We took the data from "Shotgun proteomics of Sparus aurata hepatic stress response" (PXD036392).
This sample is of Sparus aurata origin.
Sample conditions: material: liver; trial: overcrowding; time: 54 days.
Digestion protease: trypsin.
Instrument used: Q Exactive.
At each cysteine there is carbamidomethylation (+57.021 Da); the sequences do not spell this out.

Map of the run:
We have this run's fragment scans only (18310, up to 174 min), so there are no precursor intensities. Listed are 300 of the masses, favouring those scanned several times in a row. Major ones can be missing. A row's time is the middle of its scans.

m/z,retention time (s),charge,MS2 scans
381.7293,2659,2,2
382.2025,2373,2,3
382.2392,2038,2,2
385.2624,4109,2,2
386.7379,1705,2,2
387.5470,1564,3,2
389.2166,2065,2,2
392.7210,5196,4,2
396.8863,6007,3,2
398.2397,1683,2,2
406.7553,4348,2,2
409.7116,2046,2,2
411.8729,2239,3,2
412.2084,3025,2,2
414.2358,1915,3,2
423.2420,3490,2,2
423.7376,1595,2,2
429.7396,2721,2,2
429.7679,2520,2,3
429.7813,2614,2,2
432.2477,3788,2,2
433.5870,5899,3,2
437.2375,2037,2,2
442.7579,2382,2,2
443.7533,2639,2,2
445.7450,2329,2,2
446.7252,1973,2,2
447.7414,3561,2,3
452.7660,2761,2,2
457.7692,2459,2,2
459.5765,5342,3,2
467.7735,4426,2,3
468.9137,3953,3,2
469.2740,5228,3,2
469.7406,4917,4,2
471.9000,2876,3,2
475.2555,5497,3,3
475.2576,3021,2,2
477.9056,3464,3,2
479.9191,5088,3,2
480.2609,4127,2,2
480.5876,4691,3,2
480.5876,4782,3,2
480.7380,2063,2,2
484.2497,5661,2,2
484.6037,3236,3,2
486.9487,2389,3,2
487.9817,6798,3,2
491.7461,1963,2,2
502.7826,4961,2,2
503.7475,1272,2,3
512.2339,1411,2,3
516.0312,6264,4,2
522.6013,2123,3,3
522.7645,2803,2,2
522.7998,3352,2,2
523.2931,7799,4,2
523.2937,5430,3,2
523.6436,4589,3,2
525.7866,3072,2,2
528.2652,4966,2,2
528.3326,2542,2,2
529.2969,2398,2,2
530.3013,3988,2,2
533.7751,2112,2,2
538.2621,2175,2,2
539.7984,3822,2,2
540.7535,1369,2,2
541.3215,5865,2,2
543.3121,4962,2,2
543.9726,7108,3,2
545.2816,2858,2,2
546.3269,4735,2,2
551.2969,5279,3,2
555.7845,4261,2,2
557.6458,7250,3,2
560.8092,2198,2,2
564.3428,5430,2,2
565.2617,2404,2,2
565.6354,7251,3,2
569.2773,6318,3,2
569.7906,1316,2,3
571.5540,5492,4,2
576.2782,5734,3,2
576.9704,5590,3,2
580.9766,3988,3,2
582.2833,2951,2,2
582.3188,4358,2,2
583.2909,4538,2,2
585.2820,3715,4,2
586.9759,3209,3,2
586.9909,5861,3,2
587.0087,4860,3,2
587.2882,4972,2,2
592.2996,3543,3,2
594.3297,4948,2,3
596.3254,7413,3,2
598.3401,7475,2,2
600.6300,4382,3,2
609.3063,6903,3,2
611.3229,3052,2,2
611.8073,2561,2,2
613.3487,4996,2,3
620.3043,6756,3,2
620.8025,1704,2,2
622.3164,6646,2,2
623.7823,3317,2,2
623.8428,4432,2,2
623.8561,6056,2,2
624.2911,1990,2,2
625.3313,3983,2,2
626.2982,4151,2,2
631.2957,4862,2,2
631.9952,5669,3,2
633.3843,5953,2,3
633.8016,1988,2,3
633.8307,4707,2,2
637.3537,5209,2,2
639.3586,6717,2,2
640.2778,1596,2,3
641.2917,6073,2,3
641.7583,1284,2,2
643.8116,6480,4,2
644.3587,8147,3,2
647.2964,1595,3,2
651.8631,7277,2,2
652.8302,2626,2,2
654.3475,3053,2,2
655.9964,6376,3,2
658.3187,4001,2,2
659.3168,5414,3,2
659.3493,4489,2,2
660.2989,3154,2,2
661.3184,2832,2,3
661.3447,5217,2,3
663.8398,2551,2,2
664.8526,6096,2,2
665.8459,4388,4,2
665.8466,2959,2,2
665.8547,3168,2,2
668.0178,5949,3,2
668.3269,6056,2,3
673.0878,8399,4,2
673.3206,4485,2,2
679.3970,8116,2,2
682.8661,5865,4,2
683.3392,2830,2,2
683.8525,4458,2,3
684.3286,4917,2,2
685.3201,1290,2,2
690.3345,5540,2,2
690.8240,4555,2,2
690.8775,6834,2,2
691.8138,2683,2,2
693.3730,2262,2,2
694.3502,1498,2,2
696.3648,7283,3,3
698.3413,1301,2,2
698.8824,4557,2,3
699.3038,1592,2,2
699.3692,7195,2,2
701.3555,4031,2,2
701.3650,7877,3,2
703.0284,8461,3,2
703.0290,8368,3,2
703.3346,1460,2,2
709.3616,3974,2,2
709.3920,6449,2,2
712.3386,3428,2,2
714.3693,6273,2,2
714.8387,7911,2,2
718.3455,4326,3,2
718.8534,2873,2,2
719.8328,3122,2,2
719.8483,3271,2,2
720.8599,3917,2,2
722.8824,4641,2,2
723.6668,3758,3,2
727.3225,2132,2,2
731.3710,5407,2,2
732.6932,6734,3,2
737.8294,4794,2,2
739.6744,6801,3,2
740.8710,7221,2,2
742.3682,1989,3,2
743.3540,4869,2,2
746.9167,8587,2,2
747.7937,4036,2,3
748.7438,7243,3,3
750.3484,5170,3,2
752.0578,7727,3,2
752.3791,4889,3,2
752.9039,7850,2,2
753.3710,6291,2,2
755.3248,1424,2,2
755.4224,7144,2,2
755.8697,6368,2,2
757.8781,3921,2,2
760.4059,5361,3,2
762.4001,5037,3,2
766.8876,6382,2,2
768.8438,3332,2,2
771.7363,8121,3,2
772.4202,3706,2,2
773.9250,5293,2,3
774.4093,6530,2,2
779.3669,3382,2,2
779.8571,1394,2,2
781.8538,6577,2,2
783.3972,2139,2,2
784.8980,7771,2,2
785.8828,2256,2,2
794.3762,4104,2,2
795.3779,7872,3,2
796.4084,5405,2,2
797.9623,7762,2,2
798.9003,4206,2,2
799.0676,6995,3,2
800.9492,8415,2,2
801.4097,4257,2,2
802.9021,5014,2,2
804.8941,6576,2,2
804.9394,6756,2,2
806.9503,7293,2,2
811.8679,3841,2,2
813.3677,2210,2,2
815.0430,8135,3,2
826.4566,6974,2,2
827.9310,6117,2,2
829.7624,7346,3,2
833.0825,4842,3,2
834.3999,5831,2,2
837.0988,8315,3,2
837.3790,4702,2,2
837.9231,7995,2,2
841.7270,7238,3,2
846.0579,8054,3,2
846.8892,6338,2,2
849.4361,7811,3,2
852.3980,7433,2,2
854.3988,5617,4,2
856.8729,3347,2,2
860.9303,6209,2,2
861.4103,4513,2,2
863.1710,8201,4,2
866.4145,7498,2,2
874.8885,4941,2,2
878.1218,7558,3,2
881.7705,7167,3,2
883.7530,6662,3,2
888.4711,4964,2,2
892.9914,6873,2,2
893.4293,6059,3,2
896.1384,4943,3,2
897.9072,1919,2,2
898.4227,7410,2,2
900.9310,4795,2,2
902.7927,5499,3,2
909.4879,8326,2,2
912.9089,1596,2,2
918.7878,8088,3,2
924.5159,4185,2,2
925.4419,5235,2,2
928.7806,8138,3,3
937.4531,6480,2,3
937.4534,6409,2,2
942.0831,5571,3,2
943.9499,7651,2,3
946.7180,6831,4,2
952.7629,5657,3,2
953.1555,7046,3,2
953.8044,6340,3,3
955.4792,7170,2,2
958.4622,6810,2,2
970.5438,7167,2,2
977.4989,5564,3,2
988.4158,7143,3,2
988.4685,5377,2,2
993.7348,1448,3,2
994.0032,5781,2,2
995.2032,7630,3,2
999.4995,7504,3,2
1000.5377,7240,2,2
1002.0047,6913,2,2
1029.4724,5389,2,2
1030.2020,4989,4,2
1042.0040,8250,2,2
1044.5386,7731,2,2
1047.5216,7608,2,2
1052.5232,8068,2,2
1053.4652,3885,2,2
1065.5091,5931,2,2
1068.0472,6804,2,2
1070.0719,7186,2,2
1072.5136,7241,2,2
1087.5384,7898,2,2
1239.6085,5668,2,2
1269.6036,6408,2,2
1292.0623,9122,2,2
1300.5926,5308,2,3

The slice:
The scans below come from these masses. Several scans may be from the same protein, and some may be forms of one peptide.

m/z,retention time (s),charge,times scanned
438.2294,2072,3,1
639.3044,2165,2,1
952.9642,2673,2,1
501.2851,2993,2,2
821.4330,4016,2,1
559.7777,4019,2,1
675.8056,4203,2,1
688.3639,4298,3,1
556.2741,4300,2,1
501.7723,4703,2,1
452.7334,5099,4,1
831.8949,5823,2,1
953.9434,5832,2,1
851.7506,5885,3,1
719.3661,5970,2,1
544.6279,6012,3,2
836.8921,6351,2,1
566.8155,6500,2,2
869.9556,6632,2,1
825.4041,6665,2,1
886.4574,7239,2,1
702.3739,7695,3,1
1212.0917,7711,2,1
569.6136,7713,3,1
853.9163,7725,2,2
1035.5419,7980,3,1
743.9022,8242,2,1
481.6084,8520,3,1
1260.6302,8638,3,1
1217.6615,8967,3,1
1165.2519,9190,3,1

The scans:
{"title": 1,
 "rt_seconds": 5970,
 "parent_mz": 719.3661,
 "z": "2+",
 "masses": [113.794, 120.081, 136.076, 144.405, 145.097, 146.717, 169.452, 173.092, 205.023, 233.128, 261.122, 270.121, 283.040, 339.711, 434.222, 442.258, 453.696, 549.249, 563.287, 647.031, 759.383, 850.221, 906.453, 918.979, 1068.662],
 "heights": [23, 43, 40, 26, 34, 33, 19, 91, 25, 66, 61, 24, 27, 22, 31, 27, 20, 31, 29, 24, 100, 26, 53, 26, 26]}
Best match: TAVPYFPLN(+0.98)GETK
Assignment confidence: 90%
Protein: Vitellogenin domain-containing protein (pum2, A0A671WBH0)
Matched peaks:
  120.08 imm(F)
  136.08 imm(Y)
  145.10 a_2
  173.09 b_2
  233.13 PY-28 internal
  261.12 PY internal
  434.22 y_4
  549.25 y_5
  759.38 y_7
  906.45 y_8

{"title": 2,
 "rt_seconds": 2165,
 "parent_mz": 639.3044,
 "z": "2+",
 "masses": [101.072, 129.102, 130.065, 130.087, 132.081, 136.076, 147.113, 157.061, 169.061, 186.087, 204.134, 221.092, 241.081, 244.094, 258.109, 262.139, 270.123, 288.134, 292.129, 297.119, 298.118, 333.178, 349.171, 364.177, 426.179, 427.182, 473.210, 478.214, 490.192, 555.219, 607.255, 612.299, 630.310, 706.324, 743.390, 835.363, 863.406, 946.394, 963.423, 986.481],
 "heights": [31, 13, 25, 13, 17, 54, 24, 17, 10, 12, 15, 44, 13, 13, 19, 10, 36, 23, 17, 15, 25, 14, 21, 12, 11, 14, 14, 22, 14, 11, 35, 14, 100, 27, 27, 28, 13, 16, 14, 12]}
Best match: YGANELPAEEGK
Assignment confidence: 99%
Protein: Calcium-transporting ATPase (ATP2A2, A0A671UQP5)
Matched peaks:
  129.10 y_1-18
  130.09 y_1-17
  136.08 imm(Y)
  147.11 y_1
  204.13 y_2
  221.09 b_2
  292.13 b_3
  333.18 y_3
  427.18 PAEE internal
  612.30 y_6-18
  630.31 y_6
  743.39 y_7
  986.48 y_9

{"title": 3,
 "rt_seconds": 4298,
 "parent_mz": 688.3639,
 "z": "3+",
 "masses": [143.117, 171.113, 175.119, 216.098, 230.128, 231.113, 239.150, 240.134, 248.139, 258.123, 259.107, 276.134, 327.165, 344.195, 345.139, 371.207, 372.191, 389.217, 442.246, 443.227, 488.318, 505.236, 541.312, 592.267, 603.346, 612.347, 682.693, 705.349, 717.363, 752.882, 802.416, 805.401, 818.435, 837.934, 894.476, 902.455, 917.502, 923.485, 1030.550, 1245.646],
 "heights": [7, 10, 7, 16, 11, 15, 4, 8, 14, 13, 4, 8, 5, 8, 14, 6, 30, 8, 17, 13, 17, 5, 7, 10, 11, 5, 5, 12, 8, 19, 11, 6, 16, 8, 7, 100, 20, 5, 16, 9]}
Best match: QFLAVASTSQKPSDDVLTR
Assignment confidence: 99%
Protein: CAP, adenylate cyclase-associated protein 1 (yeast) (CAP1, A0A671UB66)
Matched peaks:
  143.12 AV-28 internal
  171.11 AV internal
  175.12 y_1
  248.14 a_2
  258.12 b_2-18
  259.11 b_2-17
  276.13 b_2
  371.21 b_3-18
  372.19 b_3-17
  389.22 b_3
  442.25 b_4-18
  443.23 b_4-17
  488.32 y_4
  541.31 b_5-18
  603.35 y_5
  612.35 b_6-18
  682.69 prec-17(3+)
  717.36 y_13(2+)
  752.88 y_14(2+)
  802.42 y_15(2+)
  805.40 y_7
  818.44 b_8
  902.46 y_8
  1030.55 y_9
  1245.65 y_11
Probably mixed in: TNEIVILSGEGSR [z=2] - b_2 216.10, b_3 345.14, y_5 505.24, y_6 592.27, y_7 705.35, y_9 917.50

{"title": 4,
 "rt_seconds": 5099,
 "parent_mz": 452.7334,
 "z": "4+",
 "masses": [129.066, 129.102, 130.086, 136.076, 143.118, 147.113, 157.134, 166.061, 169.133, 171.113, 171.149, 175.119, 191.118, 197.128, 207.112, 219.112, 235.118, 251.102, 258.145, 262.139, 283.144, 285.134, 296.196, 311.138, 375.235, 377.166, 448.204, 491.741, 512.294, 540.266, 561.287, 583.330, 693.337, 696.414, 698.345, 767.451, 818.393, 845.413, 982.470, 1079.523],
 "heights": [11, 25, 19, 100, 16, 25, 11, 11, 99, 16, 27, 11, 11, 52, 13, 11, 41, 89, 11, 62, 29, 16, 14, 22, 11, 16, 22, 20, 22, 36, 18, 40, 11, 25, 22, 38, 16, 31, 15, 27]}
Best match: GAPVVASFPHFHLADDK
Assignment confidence: 99%
Protein: Lysosome membrane protein 2-like (LOC115592573, A0A671V3F1)
Matched peaks:
  129.07 b_2
  129.10 y_1-18
  130.09 y_1-17
  147.11 y_1
  258.15 VAS internal
  262.14 y_2
  296.20 PVV internal
  377.17 y_3
  448.20 y_4
  491.74 y_8(2+)
  540.27 y_9(2+)
  561.29 y_5
  698.35 y_6
  845.41 y_7
  982.47 y_8
  1079.52 y_9

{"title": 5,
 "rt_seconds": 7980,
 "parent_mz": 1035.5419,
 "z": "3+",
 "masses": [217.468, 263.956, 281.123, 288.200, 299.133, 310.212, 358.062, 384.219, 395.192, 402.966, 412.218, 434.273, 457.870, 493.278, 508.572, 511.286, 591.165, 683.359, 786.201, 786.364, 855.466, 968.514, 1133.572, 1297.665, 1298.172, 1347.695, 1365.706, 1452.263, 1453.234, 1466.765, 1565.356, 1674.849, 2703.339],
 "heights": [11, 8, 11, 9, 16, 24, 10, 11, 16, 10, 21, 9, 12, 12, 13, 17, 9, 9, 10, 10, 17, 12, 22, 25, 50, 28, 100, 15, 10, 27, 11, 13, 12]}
Best match: NSPLVSQLSLYDIAHTPGVAADLSHIETR
Assignment confidence: 90%
Protein: Malate dehydrogenase (MDH2, A0A671X6Z0)
Matched peaks:
  281.12 b_3-18
  299.13 b_3
  310.21 PLV internal
  395.19 b_4-17
  412.22 b_4
  493.28 b_5-18
  511.29 b_5
  683.36 y_13(2+)
  855.47 y_7
  968.51 y_27(3+)
  1133.57 y_21(2+)
  1297.67 y_24(2+)
  1298.17 y_24(2+) 13C
  1347.70 y_13-18
  1365.71 y_13
  1452.26 y_27(2+)
  1466.77 y_14
  1674.85 y_16

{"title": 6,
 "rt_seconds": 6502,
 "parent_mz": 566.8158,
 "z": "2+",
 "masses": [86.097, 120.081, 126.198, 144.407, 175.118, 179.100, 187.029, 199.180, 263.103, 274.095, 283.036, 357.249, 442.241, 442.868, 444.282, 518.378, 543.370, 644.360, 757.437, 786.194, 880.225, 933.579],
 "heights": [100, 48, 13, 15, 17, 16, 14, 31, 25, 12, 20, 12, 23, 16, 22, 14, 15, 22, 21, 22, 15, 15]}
Best match: FDILAESPIK
Assignment confidence: 99%
Protein: Vitellogenin domain-containing protein (pum2, A0A671WBH0)
Matched peaks:
  86.10 imm(L/I)
  120.08 imm(F)
  263.10 b_2
  357.25 y_3
  444.28 y_4
  644.36 y_6
  757.44 y_7

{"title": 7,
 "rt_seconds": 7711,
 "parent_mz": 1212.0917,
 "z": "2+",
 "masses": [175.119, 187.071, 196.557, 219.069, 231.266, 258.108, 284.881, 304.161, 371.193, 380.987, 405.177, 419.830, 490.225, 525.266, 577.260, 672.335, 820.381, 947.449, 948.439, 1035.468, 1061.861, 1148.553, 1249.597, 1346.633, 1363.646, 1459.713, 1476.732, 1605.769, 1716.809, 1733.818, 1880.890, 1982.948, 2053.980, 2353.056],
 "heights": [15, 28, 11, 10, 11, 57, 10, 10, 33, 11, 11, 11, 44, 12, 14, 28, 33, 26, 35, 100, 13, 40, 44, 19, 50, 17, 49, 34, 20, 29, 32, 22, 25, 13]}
Best match: DAAIATFQELNTLSQTTQGEER
Assignment confidence: 99%
Protein: Vitellogenin domain-containing protein (pum2, A0A671WBH0)
Matched peaks:
  175.12 y_1
  187.07 b_2
  258.11 b_3
  304.16 y_2
  371.19 b_4
  405.18 FQE internal
  490.23 y_4
  525.27 b_6-18
  672.34 b_7-18
  820.38 y_7
  947.45 b_9
  948.44 y_8
  1035.47 y_9
  1148.55 y_10
  1249.60 y_11
  1363.65 y_12
  1459.71 y_13-17
  1476.73 y_13
  1605.77 y_14
  1716.81 y_15-17
  1733.82 y_15
  1880.89 y_16

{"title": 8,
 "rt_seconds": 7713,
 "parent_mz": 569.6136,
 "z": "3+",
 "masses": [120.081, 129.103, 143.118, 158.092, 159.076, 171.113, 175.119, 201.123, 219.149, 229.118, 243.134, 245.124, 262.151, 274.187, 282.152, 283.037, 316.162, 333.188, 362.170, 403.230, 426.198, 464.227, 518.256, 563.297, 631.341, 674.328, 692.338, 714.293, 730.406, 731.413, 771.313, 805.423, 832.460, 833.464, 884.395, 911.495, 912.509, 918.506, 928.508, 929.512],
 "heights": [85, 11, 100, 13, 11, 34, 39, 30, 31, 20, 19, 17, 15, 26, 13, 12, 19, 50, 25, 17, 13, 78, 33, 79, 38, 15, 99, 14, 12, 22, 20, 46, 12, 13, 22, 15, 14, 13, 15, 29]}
Best match: GLGTDEDTLIEVMASR
Assignment confidence: 99%
Protein: Annexin (ANXA1, A0A671W6F6)
Matched peaks:
  143.12 a_2
  158.09 y_1-17
  159.08 GT internal
  171.11 b_2
  175.12 y_1
  201.12 EV-28 internal
  229.12 EV internal
  243.13 IE internal
  245.12 y_2-17
  262.15 y_2
  282.15 y_5(2+)
  316.16 y_3-17
  333.19 y_3
  426.20 b_5-18
  464.23 y_4
  563.30 y_5
  674.33 y_6-18
  692.34 y_6
  771.31 b_8-18
  805.42 y_7
  884.40 b_9-18
  918.51 y_8

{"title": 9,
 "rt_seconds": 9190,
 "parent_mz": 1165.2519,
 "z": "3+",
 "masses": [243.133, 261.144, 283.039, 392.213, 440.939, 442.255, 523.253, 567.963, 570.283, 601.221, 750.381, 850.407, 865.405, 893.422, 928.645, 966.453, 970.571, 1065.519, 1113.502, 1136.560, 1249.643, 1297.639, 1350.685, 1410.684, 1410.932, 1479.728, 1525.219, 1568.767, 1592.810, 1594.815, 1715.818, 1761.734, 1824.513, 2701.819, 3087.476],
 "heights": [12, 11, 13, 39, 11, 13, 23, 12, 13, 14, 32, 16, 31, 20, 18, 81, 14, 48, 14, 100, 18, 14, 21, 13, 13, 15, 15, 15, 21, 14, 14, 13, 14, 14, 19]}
Best match: LAIDGSLNHMLMNTGFSVLETIAVTDNLMSTGK
Assignment confidence: 90%
Protein: Vitellogenin domain-containing protein (pum2, A0A671WBH0)
Matched peaks:
  243.13 LE internal
  392.21 y_4
  523.25 y_5
  750.38 y_7
  865.41 y_8
  893.42 b_17-17(2+)
  966.45 y_9
  1065.52 y_10
  1136.56 y_11
  1249.64 y_12
  1350.69 y_13
  1410.68 b_13
  1479.73 y_14
  1592.81 y_15
  1715.82 b_16

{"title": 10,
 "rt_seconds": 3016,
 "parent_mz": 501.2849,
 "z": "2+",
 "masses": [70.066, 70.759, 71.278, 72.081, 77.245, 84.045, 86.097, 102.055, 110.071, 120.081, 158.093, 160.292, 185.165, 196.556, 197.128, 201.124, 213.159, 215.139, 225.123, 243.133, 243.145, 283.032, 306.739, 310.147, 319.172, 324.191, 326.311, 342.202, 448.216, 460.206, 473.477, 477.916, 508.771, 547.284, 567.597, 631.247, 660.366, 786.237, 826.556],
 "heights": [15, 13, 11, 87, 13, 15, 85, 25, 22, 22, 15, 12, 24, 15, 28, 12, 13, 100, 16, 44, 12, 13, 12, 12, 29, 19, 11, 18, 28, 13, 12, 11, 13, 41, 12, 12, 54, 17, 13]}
Best match: EIVLVEGSR
Assignment confidence: 99%
Protein: Lysosome membrane protein 2-like (LOC115592573, A0A671V3F1)
Matched peaks:
  72.08 imm(V)
  84.05 imm(E-18)
  86.10 imm(L/I)
  102.06 a_1
  158.09 y_1-17
  185.17 IV-28 internal
  213.16 IV internal
  215.14 a_2
  225.12 b_2-18
  243.13 b_2
  319.17 y_3
  324.19 b_3-18
  342.20 b_3
  448.22 y_4
  547.28 y_5
  660.37 y_6

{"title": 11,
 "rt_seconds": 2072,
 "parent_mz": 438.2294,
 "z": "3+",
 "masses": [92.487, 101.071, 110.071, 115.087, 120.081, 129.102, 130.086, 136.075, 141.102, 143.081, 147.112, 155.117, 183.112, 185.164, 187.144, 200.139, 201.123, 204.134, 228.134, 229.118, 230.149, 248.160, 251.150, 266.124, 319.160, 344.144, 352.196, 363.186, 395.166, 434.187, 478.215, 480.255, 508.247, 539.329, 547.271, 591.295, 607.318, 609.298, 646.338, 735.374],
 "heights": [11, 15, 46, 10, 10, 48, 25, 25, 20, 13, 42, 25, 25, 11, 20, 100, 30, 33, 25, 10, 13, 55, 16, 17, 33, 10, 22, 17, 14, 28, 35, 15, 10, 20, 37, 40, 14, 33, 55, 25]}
Best match: TLHQEILDDTK
Assignment confidence: 99%
Protein: Annexin (ANXA1, A0A671W6F6)
Matched peaks:
  101.07 imm(Q)
  110.07 imm(H)
  129.10 y_1-18
  130.09 y_1-17
  147.11 y_1
  187.14 a_2
  230.15 y_2-18
  248.16 y_2
  344.14 LDD internal
  352.20 b_3
  363.19 y_3
  395.17 HQE internal
  478.22 y_4
  480.26 b_4
  508.25 LHQE internal
  591.30 y_5
  609.30 b_5
Probably mixed in: NIVLDDGK [z=2] - y_2 204.13, b_2 228.13, y_3 319.16, y_4 434.19, y_5 547.27, y_6 646.34

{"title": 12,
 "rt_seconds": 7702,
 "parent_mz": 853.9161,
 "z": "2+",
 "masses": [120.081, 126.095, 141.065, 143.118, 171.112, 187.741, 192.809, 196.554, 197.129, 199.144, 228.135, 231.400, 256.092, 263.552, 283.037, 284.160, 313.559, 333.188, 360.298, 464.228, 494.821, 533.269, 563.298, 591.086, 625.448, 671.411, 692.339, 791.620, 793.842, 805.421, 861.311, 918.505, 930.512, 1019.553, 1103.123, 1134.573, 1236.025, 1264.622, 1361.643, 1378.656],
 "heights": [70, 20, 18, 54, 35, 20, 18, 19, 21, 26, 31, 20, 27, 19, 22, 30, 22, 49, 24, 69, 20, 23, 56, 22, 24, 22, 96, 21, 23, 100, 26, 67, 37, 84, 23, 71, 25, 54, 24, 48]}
Same neutral mass as scan 8, in a different charge state and at about the same time. Shared peaks include scan 8's b_2, y_3, y_4, y_5, y_6, y_7 and y_8.
Best match: GLGTDEDTLIEVMASR
Assignment confidence: 99%
Protein: Annexin (ANXA1, A0A671W6F6)
Matched peaks:
  143.12 a_2
  171.11 b_2
  228.14 b_3
  333.19 y_3
  464.23 y_4
  563.30 y_5
  692.34 y_6
  805.42 y_7
  918.51 y_8
  1019.55 y_9
  1134.57 y_10
  1378.66 y_12

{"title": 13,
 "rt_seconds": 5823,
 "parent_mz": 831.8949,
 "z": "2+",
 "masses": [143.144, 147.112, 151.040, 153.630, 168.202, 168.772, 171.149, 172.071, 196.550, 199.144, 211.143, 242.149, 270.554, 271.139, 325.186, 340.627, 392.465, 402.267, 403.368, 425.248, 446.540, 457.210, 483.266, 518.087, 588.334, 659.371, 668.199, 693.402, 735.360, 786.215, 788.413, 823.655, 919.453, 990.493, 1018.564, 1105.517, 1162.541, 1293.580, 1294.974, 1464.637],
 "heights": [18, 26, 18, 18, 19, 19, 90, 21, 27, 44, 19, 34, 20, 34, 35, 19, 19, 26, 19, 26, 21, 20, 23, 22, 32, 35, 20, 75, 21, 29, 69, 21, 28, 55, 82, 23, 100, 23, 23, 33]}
Best match: VVGNMGDAMEAADAAIK
Assignment confidence: 99%
Protein: Vitellogenin domain-containing protein (pum2, A0A671WBH0)
Matched peaks:
  147.11 y_1
  171.15 a_2
  172.07 GN internal
  199.14 b_2
  271.14 VGN internal
  402.27 y_4
  588.33 y_6
  659.37 y_7
  788.41 y_8
  919.45 y_9
  990.49 y_10
  1105.52 y_11
  1162.54 y_12
  1293.58 y_13
  1464.64 y_15

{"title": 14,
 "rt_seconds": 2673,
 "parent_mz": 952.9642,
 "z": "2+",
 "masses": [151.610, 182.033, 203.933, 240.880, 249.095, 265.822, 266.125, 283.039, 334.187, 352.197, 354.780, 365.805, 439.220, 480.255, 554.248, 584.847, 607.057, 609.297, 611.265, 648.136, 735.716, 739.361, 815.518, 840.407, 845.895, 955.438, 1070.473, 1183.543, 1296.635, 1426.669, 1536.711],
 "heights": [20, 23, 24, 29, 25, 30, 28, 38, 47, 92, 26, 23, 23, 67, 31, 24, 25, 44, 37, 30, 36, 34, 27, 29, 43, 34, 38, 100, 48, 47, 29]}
Compared with scan 11, this peptide measures about 592.25 Da heavier. Shared peaks include scan 11's b_3, b_4 and b_5. Moved by the same mass: scan 11's y_1 to 739.36 (y_6 here), y_2 to 840.41 (y_7 here), y_3 to 955.44 (y_8 here), y_4 to 1070.47 (y_9 here), y_5 to 1183.54 (y_10 here).
Best match: TLHQEILDDTKGDYEK
Assignment confidence: 99%
Protein: Annexin (ANXA1, A0A671W6F6)
Matched peaks:
  266.13 HQ internal
  334.19 b_3-18
  352.20 b_3
  439.22 y_3
  480.26 b_4
  554.25 y_4
  609.30 b_5
  611.27 y_5
  739.36 y_6
  840.41 y_7
  845.90 y_14(2+)
  955.44 y_8
  1070.47 y_9
  1183.54 y_10
  1296.64 y_11
  1536.71 y_13-17

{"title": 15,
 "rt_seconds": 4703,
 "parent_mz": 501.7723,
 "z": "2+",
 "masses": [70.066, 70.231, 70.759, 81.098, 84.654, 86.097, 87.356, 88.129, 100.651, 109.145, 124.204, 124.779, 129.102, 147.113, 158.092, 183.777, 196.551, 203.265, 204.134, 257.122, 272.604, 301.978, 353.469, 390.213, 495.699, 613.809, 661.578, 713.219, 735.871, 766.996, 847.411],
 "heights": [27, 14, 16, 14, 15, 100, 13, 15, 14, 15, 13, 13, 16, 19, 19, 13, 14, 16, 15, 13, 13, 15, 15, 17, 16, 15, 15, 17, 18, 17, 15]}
Best match: KADQVAWGK
Assignment confidence: 90%
Protein: Zgc:92429 (ITGB1BP2, A0A671VG37)
Matched peaks:
  129.10 y_1-18
  147.11 y_1
  204.13 y_2
  390.21 y_3

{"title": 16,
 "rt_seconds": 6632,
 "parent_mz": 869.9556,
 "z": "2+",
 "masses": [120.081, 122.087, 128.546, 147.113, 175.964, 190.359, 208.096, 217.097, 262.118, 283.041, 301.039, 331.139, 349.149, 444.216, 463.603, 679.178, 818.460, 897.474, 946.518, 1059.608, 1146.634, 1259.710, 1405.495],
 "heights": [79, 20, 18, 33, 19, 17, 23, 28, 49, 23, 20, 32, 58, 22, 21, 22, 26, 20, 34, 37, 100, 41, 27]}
Best match: FNSMLSLQEQSLTLK
Assignment confidence: 99%
Protein: Vitellogenin domain-containing protein (pum2, A0A671WBH0)
Matched peaks:
  120.08 imm(F)
  147.11 y_1
  262.12 b_2
  331.14 b_3-18
  349.15 b_3
  818.46 y_7
  946.52 y_8
  1059.61 y_9
  1146.63 y_10
  1259.71 y_11

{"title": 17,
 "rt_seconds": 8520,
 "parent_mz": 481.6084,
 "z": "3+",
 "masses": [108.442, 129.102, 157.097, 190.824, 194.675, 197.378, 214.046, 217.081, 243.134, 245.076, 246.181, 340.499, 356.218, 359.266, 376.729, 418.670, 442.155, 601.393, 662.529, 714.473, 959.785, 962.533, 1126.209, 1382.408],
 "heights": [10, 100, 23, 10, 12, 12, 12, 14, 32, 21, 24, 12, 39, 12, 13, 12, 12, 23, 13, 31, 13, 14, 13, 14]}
Best match: GVDENTIIEILVK
Assignment confidence: 90%
Protein: Annexin (ANXA1, A0A671W6F6)
Matched peaks:
  129.10 a_2
  157.10 b_2
  217.08 DE-28 internal
  243.13 IE internal
  245.08 DE internal
  246.18 y_2
  356.22 IIE internal
  359.27 y_3
  601.39 y_5
  714.47 y_6

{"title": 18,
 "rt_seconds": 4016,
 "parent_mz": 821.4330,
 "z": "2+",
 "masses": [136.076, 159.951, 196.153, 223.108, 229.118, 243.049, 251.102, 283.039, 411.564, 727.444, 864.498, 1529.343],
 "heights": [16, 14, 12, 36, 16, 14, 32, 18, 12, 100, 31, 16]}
Best match: SYVEEGLHPQTIIR
Assignment confidence: 60%
Protein: T-complex protein 1 subunit eta (CCT7, A0A671TU70), if the peptide is right
Matched peaks:
  136.08 imm(Y)
  223.11 a_2
  229.12 VE internal
  251.10 b_2
  727.44 y_6
  864.50 y_7

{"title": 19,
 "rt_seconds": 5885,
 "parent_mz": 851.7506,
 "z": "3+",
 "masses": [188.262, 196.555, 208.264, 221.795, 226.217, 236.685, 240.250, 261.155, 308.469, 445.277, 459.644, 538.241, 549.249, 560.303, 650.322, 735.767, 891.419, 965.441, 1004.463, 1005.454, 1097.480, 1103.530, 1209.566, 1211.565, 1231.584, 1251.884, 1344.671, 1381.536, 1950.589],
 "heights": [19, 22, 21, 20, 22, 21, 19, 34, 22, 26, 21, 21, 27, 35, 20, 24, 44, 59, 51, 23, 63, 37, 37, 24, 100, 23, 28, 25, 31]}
Best match: GHLDNISNNMLIGAVNSENDAINK
Assignment confidence: 90%
Protein: Aconitate hydratase, mitochondrial (ACO2, A0A671U1I2)
Matched peaks:
  261.16 y_2
  445.28 y_4
  560.30 y_5
  650.32 b_6
  965.44 b_9
  1004.46 y_9
  1103.53 y_10
  1209.57 b_11
  1231.58 y_12
  1344.67 y_13

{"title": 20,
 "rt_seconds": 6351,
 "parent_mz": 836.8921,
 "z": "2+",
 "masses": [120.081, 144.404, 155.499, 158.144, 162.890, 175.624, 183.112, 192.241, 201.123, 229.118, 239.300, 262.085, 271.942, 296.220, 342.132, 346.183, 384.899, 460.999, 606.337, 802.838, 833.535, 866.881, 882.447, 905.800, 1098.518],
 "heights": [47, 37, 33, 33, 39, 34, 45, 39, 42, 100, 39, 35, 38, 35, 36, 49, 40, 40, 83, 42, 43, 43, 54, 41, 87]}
Best match: LDASSTSEFEFLNGR
Assignment confidence: 90%
Protein: Vitellogenin domain-containing protein (pum2, A0A671WBH0)
Matched peaks:
  120.08 imm(F)
  201.12 a_2
  229.12 b_2
  346.18 y_3
  606.34 y_5
  882.45 y_7
  1098.52 y_9

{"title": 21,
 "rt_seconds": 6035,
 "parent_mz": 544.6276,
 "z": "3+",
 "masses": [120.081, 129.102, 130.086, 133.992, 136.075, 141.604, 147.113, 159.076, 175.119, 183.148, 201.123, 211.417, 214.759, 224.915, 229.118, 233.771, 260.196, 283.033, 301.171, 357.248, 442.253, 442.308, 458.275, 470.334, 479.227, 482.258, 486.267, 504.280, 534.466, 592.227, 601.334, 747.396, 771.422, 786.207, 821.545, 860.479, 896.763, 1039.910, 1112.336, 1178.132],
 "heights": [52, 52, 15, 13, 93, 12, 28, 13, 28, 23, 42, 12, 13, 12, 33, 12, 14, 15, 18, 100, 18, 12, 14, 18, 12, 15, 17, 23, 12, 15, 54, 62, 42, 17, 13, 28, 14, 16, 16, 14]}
Best match: FKLDPPYGDELPLK
Assignment confidence: 99%
Protein: Aconitate hydratase, mitochondrial (ACO2, A0A671U1I2)
Matched peaks:
  120.08 imm(F)
  129.10 y_1-18
  130.09 y_1-17
  136.08 imm(Y)
  147.11 y_1
  201.12 LD-28 internal
  229.12 LD internal
  260.20 y_2
  301.17 b_5(2+)
  357.25 y_3
  470.33 y_4
  486.27 b_4-18
  504.28 b_4
  601.33 b_5
  771.42 y_7

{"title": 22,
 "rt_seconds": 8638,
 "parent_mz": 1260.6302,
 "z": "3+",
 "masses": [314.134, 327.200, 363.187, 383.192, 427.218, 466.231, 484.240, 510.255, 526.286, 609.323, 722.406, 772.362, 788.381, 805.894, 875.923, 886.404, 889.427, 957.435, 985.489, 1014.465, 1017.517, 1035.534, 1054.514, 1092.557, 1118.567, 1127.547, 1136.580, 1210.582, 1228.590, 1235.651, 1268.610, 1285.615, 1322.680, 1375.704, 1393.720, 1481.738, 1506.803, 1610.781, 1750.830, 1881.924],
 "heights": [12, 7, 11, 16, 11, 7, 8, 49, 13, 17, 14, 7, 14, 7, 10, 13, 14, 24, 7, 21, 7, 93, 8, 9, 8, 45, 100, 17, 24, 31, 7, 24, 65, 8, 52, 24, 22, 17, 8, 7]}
Best match: IDFTASHNAGLTGPVEGTLSSSMLASVTPTDLVFDTK
Assignment confidence: 99%
Protein: Vitellogenin domain-containing protein (pum2, A0A671WBH0)
Matched peaks:
  314.13 PTD internal
  363.19 y_3
  383.19 GPVE internal
  427.22 PTDL internal
  484.24 PVEGT internal
  510.26 y_4
  526.29 PTDLV internal
  609.32 y_5
  722.41 y_6
  772.36 b_7
  805.89 b_16(2+)
  875.92 b_18-18(2+)
  886.40 b_8
  957.44 b_9
  1014.47 b_10
  1017.52 y_9-18
  1035.53 y_9
  1118.57 y_10-18
  1127.55 b_11
  1136.58 y_10
  1210.58 b_12-18
  1228.59 b_12
  1235.65 y_11
  1285.62 b_13
  1322.68 y_12
  1375.70 y_13-18
  1393.72 y_13
  1481.74 b_15
  1506.80 y_14
  1610.78 b_16
  1750.83 b_18-18
  1881.92 b_19

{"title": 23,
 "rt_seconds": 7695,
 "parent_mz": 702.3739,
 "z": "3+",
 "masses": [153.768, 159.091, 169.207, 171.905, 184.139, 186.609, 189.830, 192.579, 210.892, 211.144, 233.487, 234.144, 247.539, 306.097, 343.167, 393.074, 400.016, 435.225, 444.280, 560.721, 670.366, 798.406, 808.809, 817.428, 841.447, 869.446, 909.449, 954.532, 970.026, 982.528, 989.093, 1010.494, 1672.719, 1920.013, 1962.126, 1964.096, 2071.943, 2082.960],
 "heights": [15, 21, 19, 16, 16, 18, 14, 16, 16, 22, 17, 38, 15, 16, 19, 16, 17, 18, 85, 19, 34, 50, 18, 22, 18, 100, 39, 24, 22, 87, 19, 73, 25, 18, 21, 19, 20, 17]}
Best match: RQDTSPLALITGMNYPLSK
Assignment confidence: 90%
Protein: Vitellogenin domain-containing protein (pum2, A0A671WBH0)
Matched peaks:
  211.14 PL internal
  234.14 y_2
  343.17 b_6(2+)
  435.23 b_8(2+)
  444.28 y_4
  798.41 b_7
  841.45 a_8
  869.45 b_8
  909.45 y_8
  954.53 a_9
  982.53 b_9
  1010.49 y_9

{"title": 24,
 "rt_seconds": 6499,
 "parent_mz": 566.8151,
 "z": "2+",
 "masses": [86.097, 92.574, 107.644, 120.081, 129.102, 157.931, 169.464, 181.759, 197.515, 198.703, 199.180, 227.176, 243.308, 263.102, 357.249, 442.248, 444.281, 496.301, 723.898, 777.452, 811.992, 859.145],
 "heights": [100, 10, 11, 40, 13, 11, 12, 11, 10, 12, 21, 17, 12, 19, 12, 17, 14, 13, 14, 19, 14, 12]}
The same precursor as scan 6 and at about the same time. Recurring here: that scan's b_2, y_3 and y_4.
Best match: FDILAESPIK
Assignment confidence: 90%
Protein: Vitellogenin domain-containing protein (pum2, A0A671WBH0)
Matched peaks:
  86.10 imm(L/I)
  120.08 imm(F)
  129.10 y_1-18
  199.18 IL-28 internal
  227.18 IL internal
  263.10 b_2
  357.25 y_3
  444.28 y_4

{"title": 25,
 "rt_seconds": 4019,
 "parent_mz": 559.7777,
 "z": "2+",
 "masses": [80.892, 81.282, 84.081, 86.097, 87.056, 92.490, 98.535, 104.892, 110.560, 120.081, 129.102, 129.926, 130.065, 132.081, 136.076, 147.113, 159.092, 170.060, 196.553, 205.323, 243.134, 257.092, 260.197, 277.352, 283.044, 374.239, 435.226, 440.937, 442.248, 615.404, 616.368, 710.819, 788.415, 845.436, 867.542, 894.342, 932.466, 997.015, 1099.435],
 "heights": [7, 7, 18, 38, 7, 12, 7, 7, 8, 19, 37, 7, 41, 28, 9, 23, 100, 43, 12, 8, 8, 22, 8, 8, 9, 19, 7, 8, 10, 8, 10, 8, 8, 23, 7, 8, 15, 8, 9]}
Best match: WSGGDLENLK
Assignment confidence: 99%
Protein: Aconitate hydratase, mitochondrial (ACO2, A0A671U1I2)
Matched peaks:
  84.08 imm(K-17)
  86.10 imm(L/I)
  87.06 imm(N)
  129.10 y_1-18
  147.11 y_1
  159.09 imm(W)
  260.20 y_2
  374.24 y_3
  616.37 y_5
  788.42 y_7
  845.44 y_8
  932.47 y_9

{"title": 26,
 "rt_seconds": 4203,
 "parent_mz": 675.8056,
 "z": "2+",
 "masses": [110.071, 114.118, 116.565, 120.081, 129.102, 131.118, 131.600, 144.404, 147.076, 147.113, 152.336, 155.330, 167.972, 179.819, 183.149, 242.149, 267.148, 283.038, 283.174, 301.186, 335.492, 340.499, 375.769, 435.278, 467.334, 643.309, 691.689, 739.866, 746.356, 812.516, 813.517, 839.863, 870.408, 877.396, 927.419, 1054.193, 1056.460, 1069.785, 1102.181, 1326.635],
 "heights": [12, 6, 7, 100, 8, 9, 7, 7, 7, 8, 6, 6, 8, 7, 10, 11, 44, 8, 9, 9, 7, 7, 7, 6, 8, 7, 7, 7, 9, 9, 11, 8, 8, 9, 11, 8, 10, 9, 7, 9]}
Best match: FFEGTAEQMYK
Assignment confidence: 90%
Protein: Hydroxyacylglutathione hydrolase, mitochondrial (HAGH, A0A671YDA6)
Matched peaks:
  120.08 imm(F)
  129.10 y_1-18
  147.11 y_1
  267.15 a_2
  870.41 y_7
  927.42 y_8
  1056.46 y_9

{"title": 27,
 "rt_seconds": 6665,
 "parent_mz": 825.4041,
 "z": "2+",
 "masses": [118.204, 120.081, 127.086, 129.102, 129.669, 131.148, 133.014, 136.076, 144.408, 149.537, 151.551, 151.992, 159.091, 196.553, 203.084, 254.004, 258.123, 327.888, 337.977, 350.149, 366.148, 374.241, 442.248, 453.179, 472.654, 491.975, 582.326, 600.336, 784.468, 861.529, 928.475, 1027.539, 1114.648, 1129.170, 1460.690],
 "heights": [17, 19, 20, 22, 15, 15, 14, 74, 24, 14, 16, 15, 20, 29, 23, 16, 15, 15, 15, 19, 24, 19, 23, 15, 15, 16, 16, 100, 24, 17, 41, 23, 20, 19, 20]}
Best match: AMYWAVDNVPELNK
Assignment confidence: 90%
Protein: Vitellogenin domain-containing protein (pum2, A0A671WBH0)
Matched peaks:
  129.10 y_1-18
  136.08 imm(Y)
  159.09 imm(W)
  203.08 b_2
  258.12 WA internal
  350.15 YW internal
  366.15 b_3
  374.24 y_3
  582.33 y_5-18
  600.34 y_5
  928.48 y_8
  1027.54 y_9

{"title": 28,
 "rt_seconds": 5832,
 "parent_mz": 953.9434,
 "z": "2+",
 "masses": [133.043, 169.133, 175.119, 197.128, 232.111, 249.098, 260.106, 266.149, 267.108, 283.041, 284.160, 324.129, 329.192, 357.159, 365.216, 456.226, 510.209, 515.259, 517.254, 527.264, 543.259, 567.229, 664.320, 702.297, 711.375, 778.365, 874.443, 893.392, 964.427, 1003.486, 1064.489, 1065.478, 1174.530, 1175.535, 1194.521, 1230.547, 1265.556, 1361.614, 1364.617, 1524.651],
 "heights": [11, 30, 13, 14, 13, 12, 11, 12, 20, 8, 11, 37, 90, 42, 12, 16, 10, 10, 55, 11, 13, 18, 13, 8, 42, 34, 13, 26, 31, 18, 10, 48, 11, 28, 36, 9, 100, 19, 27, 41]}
Best match: VSPVCVAETADNFPGGMR
Assignment confidence: 98%
Protein: chymotrypsin (CTRB2, A0A671VC77)
Matched peaks:
  133.04 imm(C(cam))
  169.13 PV-28 internal
  175.12 y_1
  197.13 PV internal
  232.11 VC-28 internal
  260.11 VC internal
  266.15 b_3-18
  284.16 b_3
  357.16 PVC internal
  365.22 b_4-18
  456.23 PVCV internal
  517.25 y_5
  527.26 PVCVA internal
  543.26 b_5
  664.32 y_6
  778.37 y_7
  893.39 y_8
  964.43 y_9
  1065.48 y_10
  1194.52 y_11
  1265.56 y_12
  1364.62 y_13
  1524.65 y_14

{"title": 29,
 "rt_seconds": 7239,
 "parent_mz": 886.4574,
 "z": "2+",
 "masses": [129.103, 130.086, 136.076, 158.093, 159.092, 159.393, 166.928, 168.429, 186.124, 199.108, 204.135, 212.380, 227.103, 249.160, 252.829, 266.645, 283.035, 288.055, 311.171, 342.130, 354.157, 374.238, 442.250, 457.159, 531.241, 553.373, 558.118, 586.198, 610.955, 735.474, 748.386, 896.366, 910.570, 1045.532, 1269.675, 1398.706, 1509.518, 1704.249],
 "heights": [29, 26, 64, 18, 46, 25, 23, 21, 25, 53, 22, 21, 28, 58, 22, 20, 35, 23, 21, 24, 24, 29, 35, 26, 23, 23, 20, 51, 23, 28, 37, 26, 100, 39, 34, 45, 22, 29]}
Best match: LYPEDDEPVNILNIK
Assignment confidence: 90%
Protein: Vitellogenin domain-containing protein (pum2, A0A671WBH0)
Matched peaks:
  129.10 y_1-18
  130.09 y_1-17
  136.08 imm(Y)
  249.16 a_2
  311.17 PVN internal
  342.13 PED internal
  374.24 y_3
  457.16 PEDD internal
  586.20 PEDDE internal
  748.39 y_13(2+)
  910.57 y_8
  1269.68 y_11
  1398.71 b_12

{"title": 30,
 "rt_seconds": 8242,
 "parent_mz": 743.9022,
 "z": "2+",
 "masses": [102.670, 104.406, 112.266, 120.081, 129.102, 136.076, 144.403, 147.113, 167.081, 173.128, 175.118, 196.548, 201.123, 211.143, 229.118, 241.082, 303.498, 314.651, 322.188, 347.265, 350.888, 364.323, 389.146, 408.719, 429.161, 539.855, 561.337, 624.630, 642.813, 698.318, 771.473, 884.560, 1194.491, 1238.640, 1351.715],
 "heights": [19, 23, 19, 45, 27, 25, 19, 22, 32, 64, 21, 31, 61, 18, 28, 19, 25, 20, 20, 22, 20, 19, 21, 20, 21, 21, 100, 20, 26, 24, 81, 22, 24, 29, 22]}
Best match: QMEVDIPLPFVAK
Assignment confidence: 90%
Protein: Vitellogenin domain-containing protein (pum2, A0A671WBH0)
Matched peaks:
  120.08 imm(F)
  129.10 y_1-18
  147.11 y_1
  201.12 y_2-17
  389.15 b_3
  561.34 y_5
  698.32 b_6-18
  771.47 y_7
  884.56 y_8

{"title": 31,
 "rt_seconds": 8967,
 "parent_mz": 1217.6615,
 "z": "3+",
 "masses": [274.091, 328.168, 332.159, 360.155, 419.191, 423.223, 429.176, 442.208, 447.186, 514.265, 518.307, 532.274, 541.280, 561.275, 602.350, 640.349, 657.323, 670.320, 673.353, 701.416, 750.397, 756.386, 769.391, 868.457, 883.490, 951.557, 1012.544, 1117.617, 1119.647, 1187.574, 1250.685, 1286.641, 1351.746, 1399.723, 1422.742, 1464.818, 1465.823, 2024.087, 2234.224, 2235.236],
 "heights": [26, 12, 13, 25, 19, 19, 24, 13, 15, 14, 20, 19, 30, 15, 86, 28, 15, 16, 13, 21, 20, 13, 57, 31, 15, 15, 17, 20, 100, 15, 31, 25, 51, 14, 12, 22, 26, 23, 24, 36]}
Best match: VPVMNVEVSTFTIPLPDFSLITMPALHVPSALSK
Assignment confidence: 90%
Protein: Vitellogenin domain-containing protein (pum2, A0A671WBH0)
Matched peaks:
  328.17 PVM internal
  360.16 PDF internal
  423.22 PLPD internal
  442.21 PVMN internal
  447.19 PDFS internal
  518.31 PALHV internal
  541.28 b_5
  602.35 y_6
  640.35 b_6
  657.32 PLPDFS internal
  670.32 PVMNVE internal
  673.35 PDFSLI internal
  701.42 y_7
  769.39 b_7
  868.46 b_8
  951.56 y_9
  1012.54 y_19(2+)
  1117.62 y_21(2+)
  1119.65 y_11
  1250.69 y_12
  1286.64 b_12-18
  1351.75 y_13
  1399.72 b_13-18
  1464.82 y_14
  1465.82 y_14 13C
  2024.09 y_19
  2234.22 y_21
  2235.24 y_21 13C

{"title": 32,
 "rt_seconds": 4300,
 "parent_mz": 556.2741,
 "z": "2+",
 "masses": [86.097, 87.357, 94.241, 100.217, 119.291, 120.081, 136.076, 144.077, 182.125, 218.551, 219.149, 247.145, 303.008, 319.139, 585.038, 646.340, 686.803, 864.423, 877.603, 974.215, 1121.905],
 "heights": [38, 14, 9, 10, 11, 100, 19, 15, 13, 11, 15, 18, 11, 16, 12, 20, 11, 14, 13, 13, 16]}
Best match: NGFFPDTVSK
Assignment confidence: 60%
Protein: Vitellogenin domain-containing protein (pum2, A0A671WBH0), if the peptide is right
Matched peaks:
  120.08 imm(F)
  144.08 a_2
  319.14 b_3
  646.34 y_6

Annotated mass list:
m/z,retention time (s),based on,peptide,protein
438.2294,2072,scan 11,TLHQEILDDTK,ANXA1
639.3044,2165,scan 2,YGANELPAEEGK,ATP2A2
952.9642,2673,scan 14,TLHQEILDDTKGDYEK,ANXA1
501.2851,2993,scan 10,EIVLVEGSR,Lysosome membrane protein 2-like (A0A671V3F1)
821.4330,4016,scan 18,SYVEEGLHPQTIIR (uncertain),"CCT7, if the peptide is right"
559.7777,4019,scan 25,WSGGDLENLK,ACO2
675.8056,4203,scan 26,FFEGTAEQMYK,HAGH
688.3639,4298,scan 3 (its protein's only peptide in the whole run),QFLAVASTSQKPSDDVLTR,CAP1 (rests on one peptide)
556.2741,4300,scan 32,NGFFPDTVSK (uncertain),"pum2, if the peptide is right"
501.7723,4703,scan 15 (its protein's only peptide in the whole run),KADQVAWGK,ITGB1BP2 (rests on one peptide)
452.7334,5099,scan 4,GAPVVASFPHFHLADDK,Lysosome membrane protein 2-like (A0A671V3F1)
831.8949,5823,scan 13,VVGNMGDAMEAADAAIK,pum2
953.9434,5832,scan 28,VSPVCVAETADNFPGGMR,CTRB2
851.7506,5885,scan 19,GHLDNISNNMLIGAVNSENDAINK,ACO2
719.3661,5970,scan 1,TAVPYFPLN(+0.98)GETK,pum2
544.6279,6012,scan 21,FKLDPPYGDELPLK,ACO2
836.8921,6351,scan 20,LDASSTSEFEFLNGR,pum2
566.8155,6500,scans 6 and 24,FDILAESPIK,pum2
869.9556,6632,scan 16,FNSMLSLQEQSLTLK,pum2
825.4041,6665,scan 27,AMYWAVDNVPELNK,pum2
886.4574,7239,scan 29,LYPEDDEPVNILNIK,pum2
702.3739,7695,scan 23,RQDTSPLALITGMNYPLSK,pum2
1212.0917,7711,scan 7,DAAIATFQELNTLSQTTQGEER,pum2
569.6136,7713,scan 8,GLGTDEDTLIEVMASR,ANXA1
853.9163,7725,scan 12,GLGTDEDTLIEVMASR,ANXA1
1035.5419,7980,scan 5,NSPLVSQLSLYDIAHTPGVAADLSHIETR,MDH2
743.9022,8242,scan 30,QMEVDIPLPFVAK,pum2
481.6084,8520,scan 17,GVDENTIIEILVK,ANXA1
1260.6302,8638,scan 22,IDFTASHNAGLTGPVEGTLSSSMLASVTPTDLVFDTK,pum2
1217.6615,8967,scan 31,VPVMNVEVSTFTIPLPDFSLITMPALHVPSALSK,pum2
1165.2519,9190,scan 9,LAIDGSLNHMLMNTGFSVLETIAVTDNLMSTGK,pum2

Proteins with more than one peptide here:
- Scans 1, 6, 7, 9, 13, 16, 20, 22, 23, 24, 27, 29, 30 and 31: 13 peptides of Vitellogenin domain-containing protein (pum2, A0A671WBH0). These scans cover residues 123-137, 196-214, 283-304, 450-466, 671-684, 933-945, 1320-1329, 1351-1383, 1901-1915, 2466-2502, 2699-2732, 2783-2797 and 3256-3268 of its 3270 residues. Scan 32 may belong here too.
- Scans 4 and 10: 2 peptides of Lysosome membrane protein 2-like (LOC115592573, A0A671V3F1). These scans cover residues 42-50 and 337-353 of its 519 residues.
- Scans 8, 11, 12, 14 and 17: 4 peptides of Annexin (ANXA1, A0A671W6F6). These scans cover residues 85-97, 155-170 and 346-361 of its 370 residues.
- Scans 19, 21 and 25: 3 peptides of Aconitate hydratase, mitochondrial (ACO2, A0A671U1I2). These scans cover residues 524-537, 576-585 and 610-633 of its 782 residues.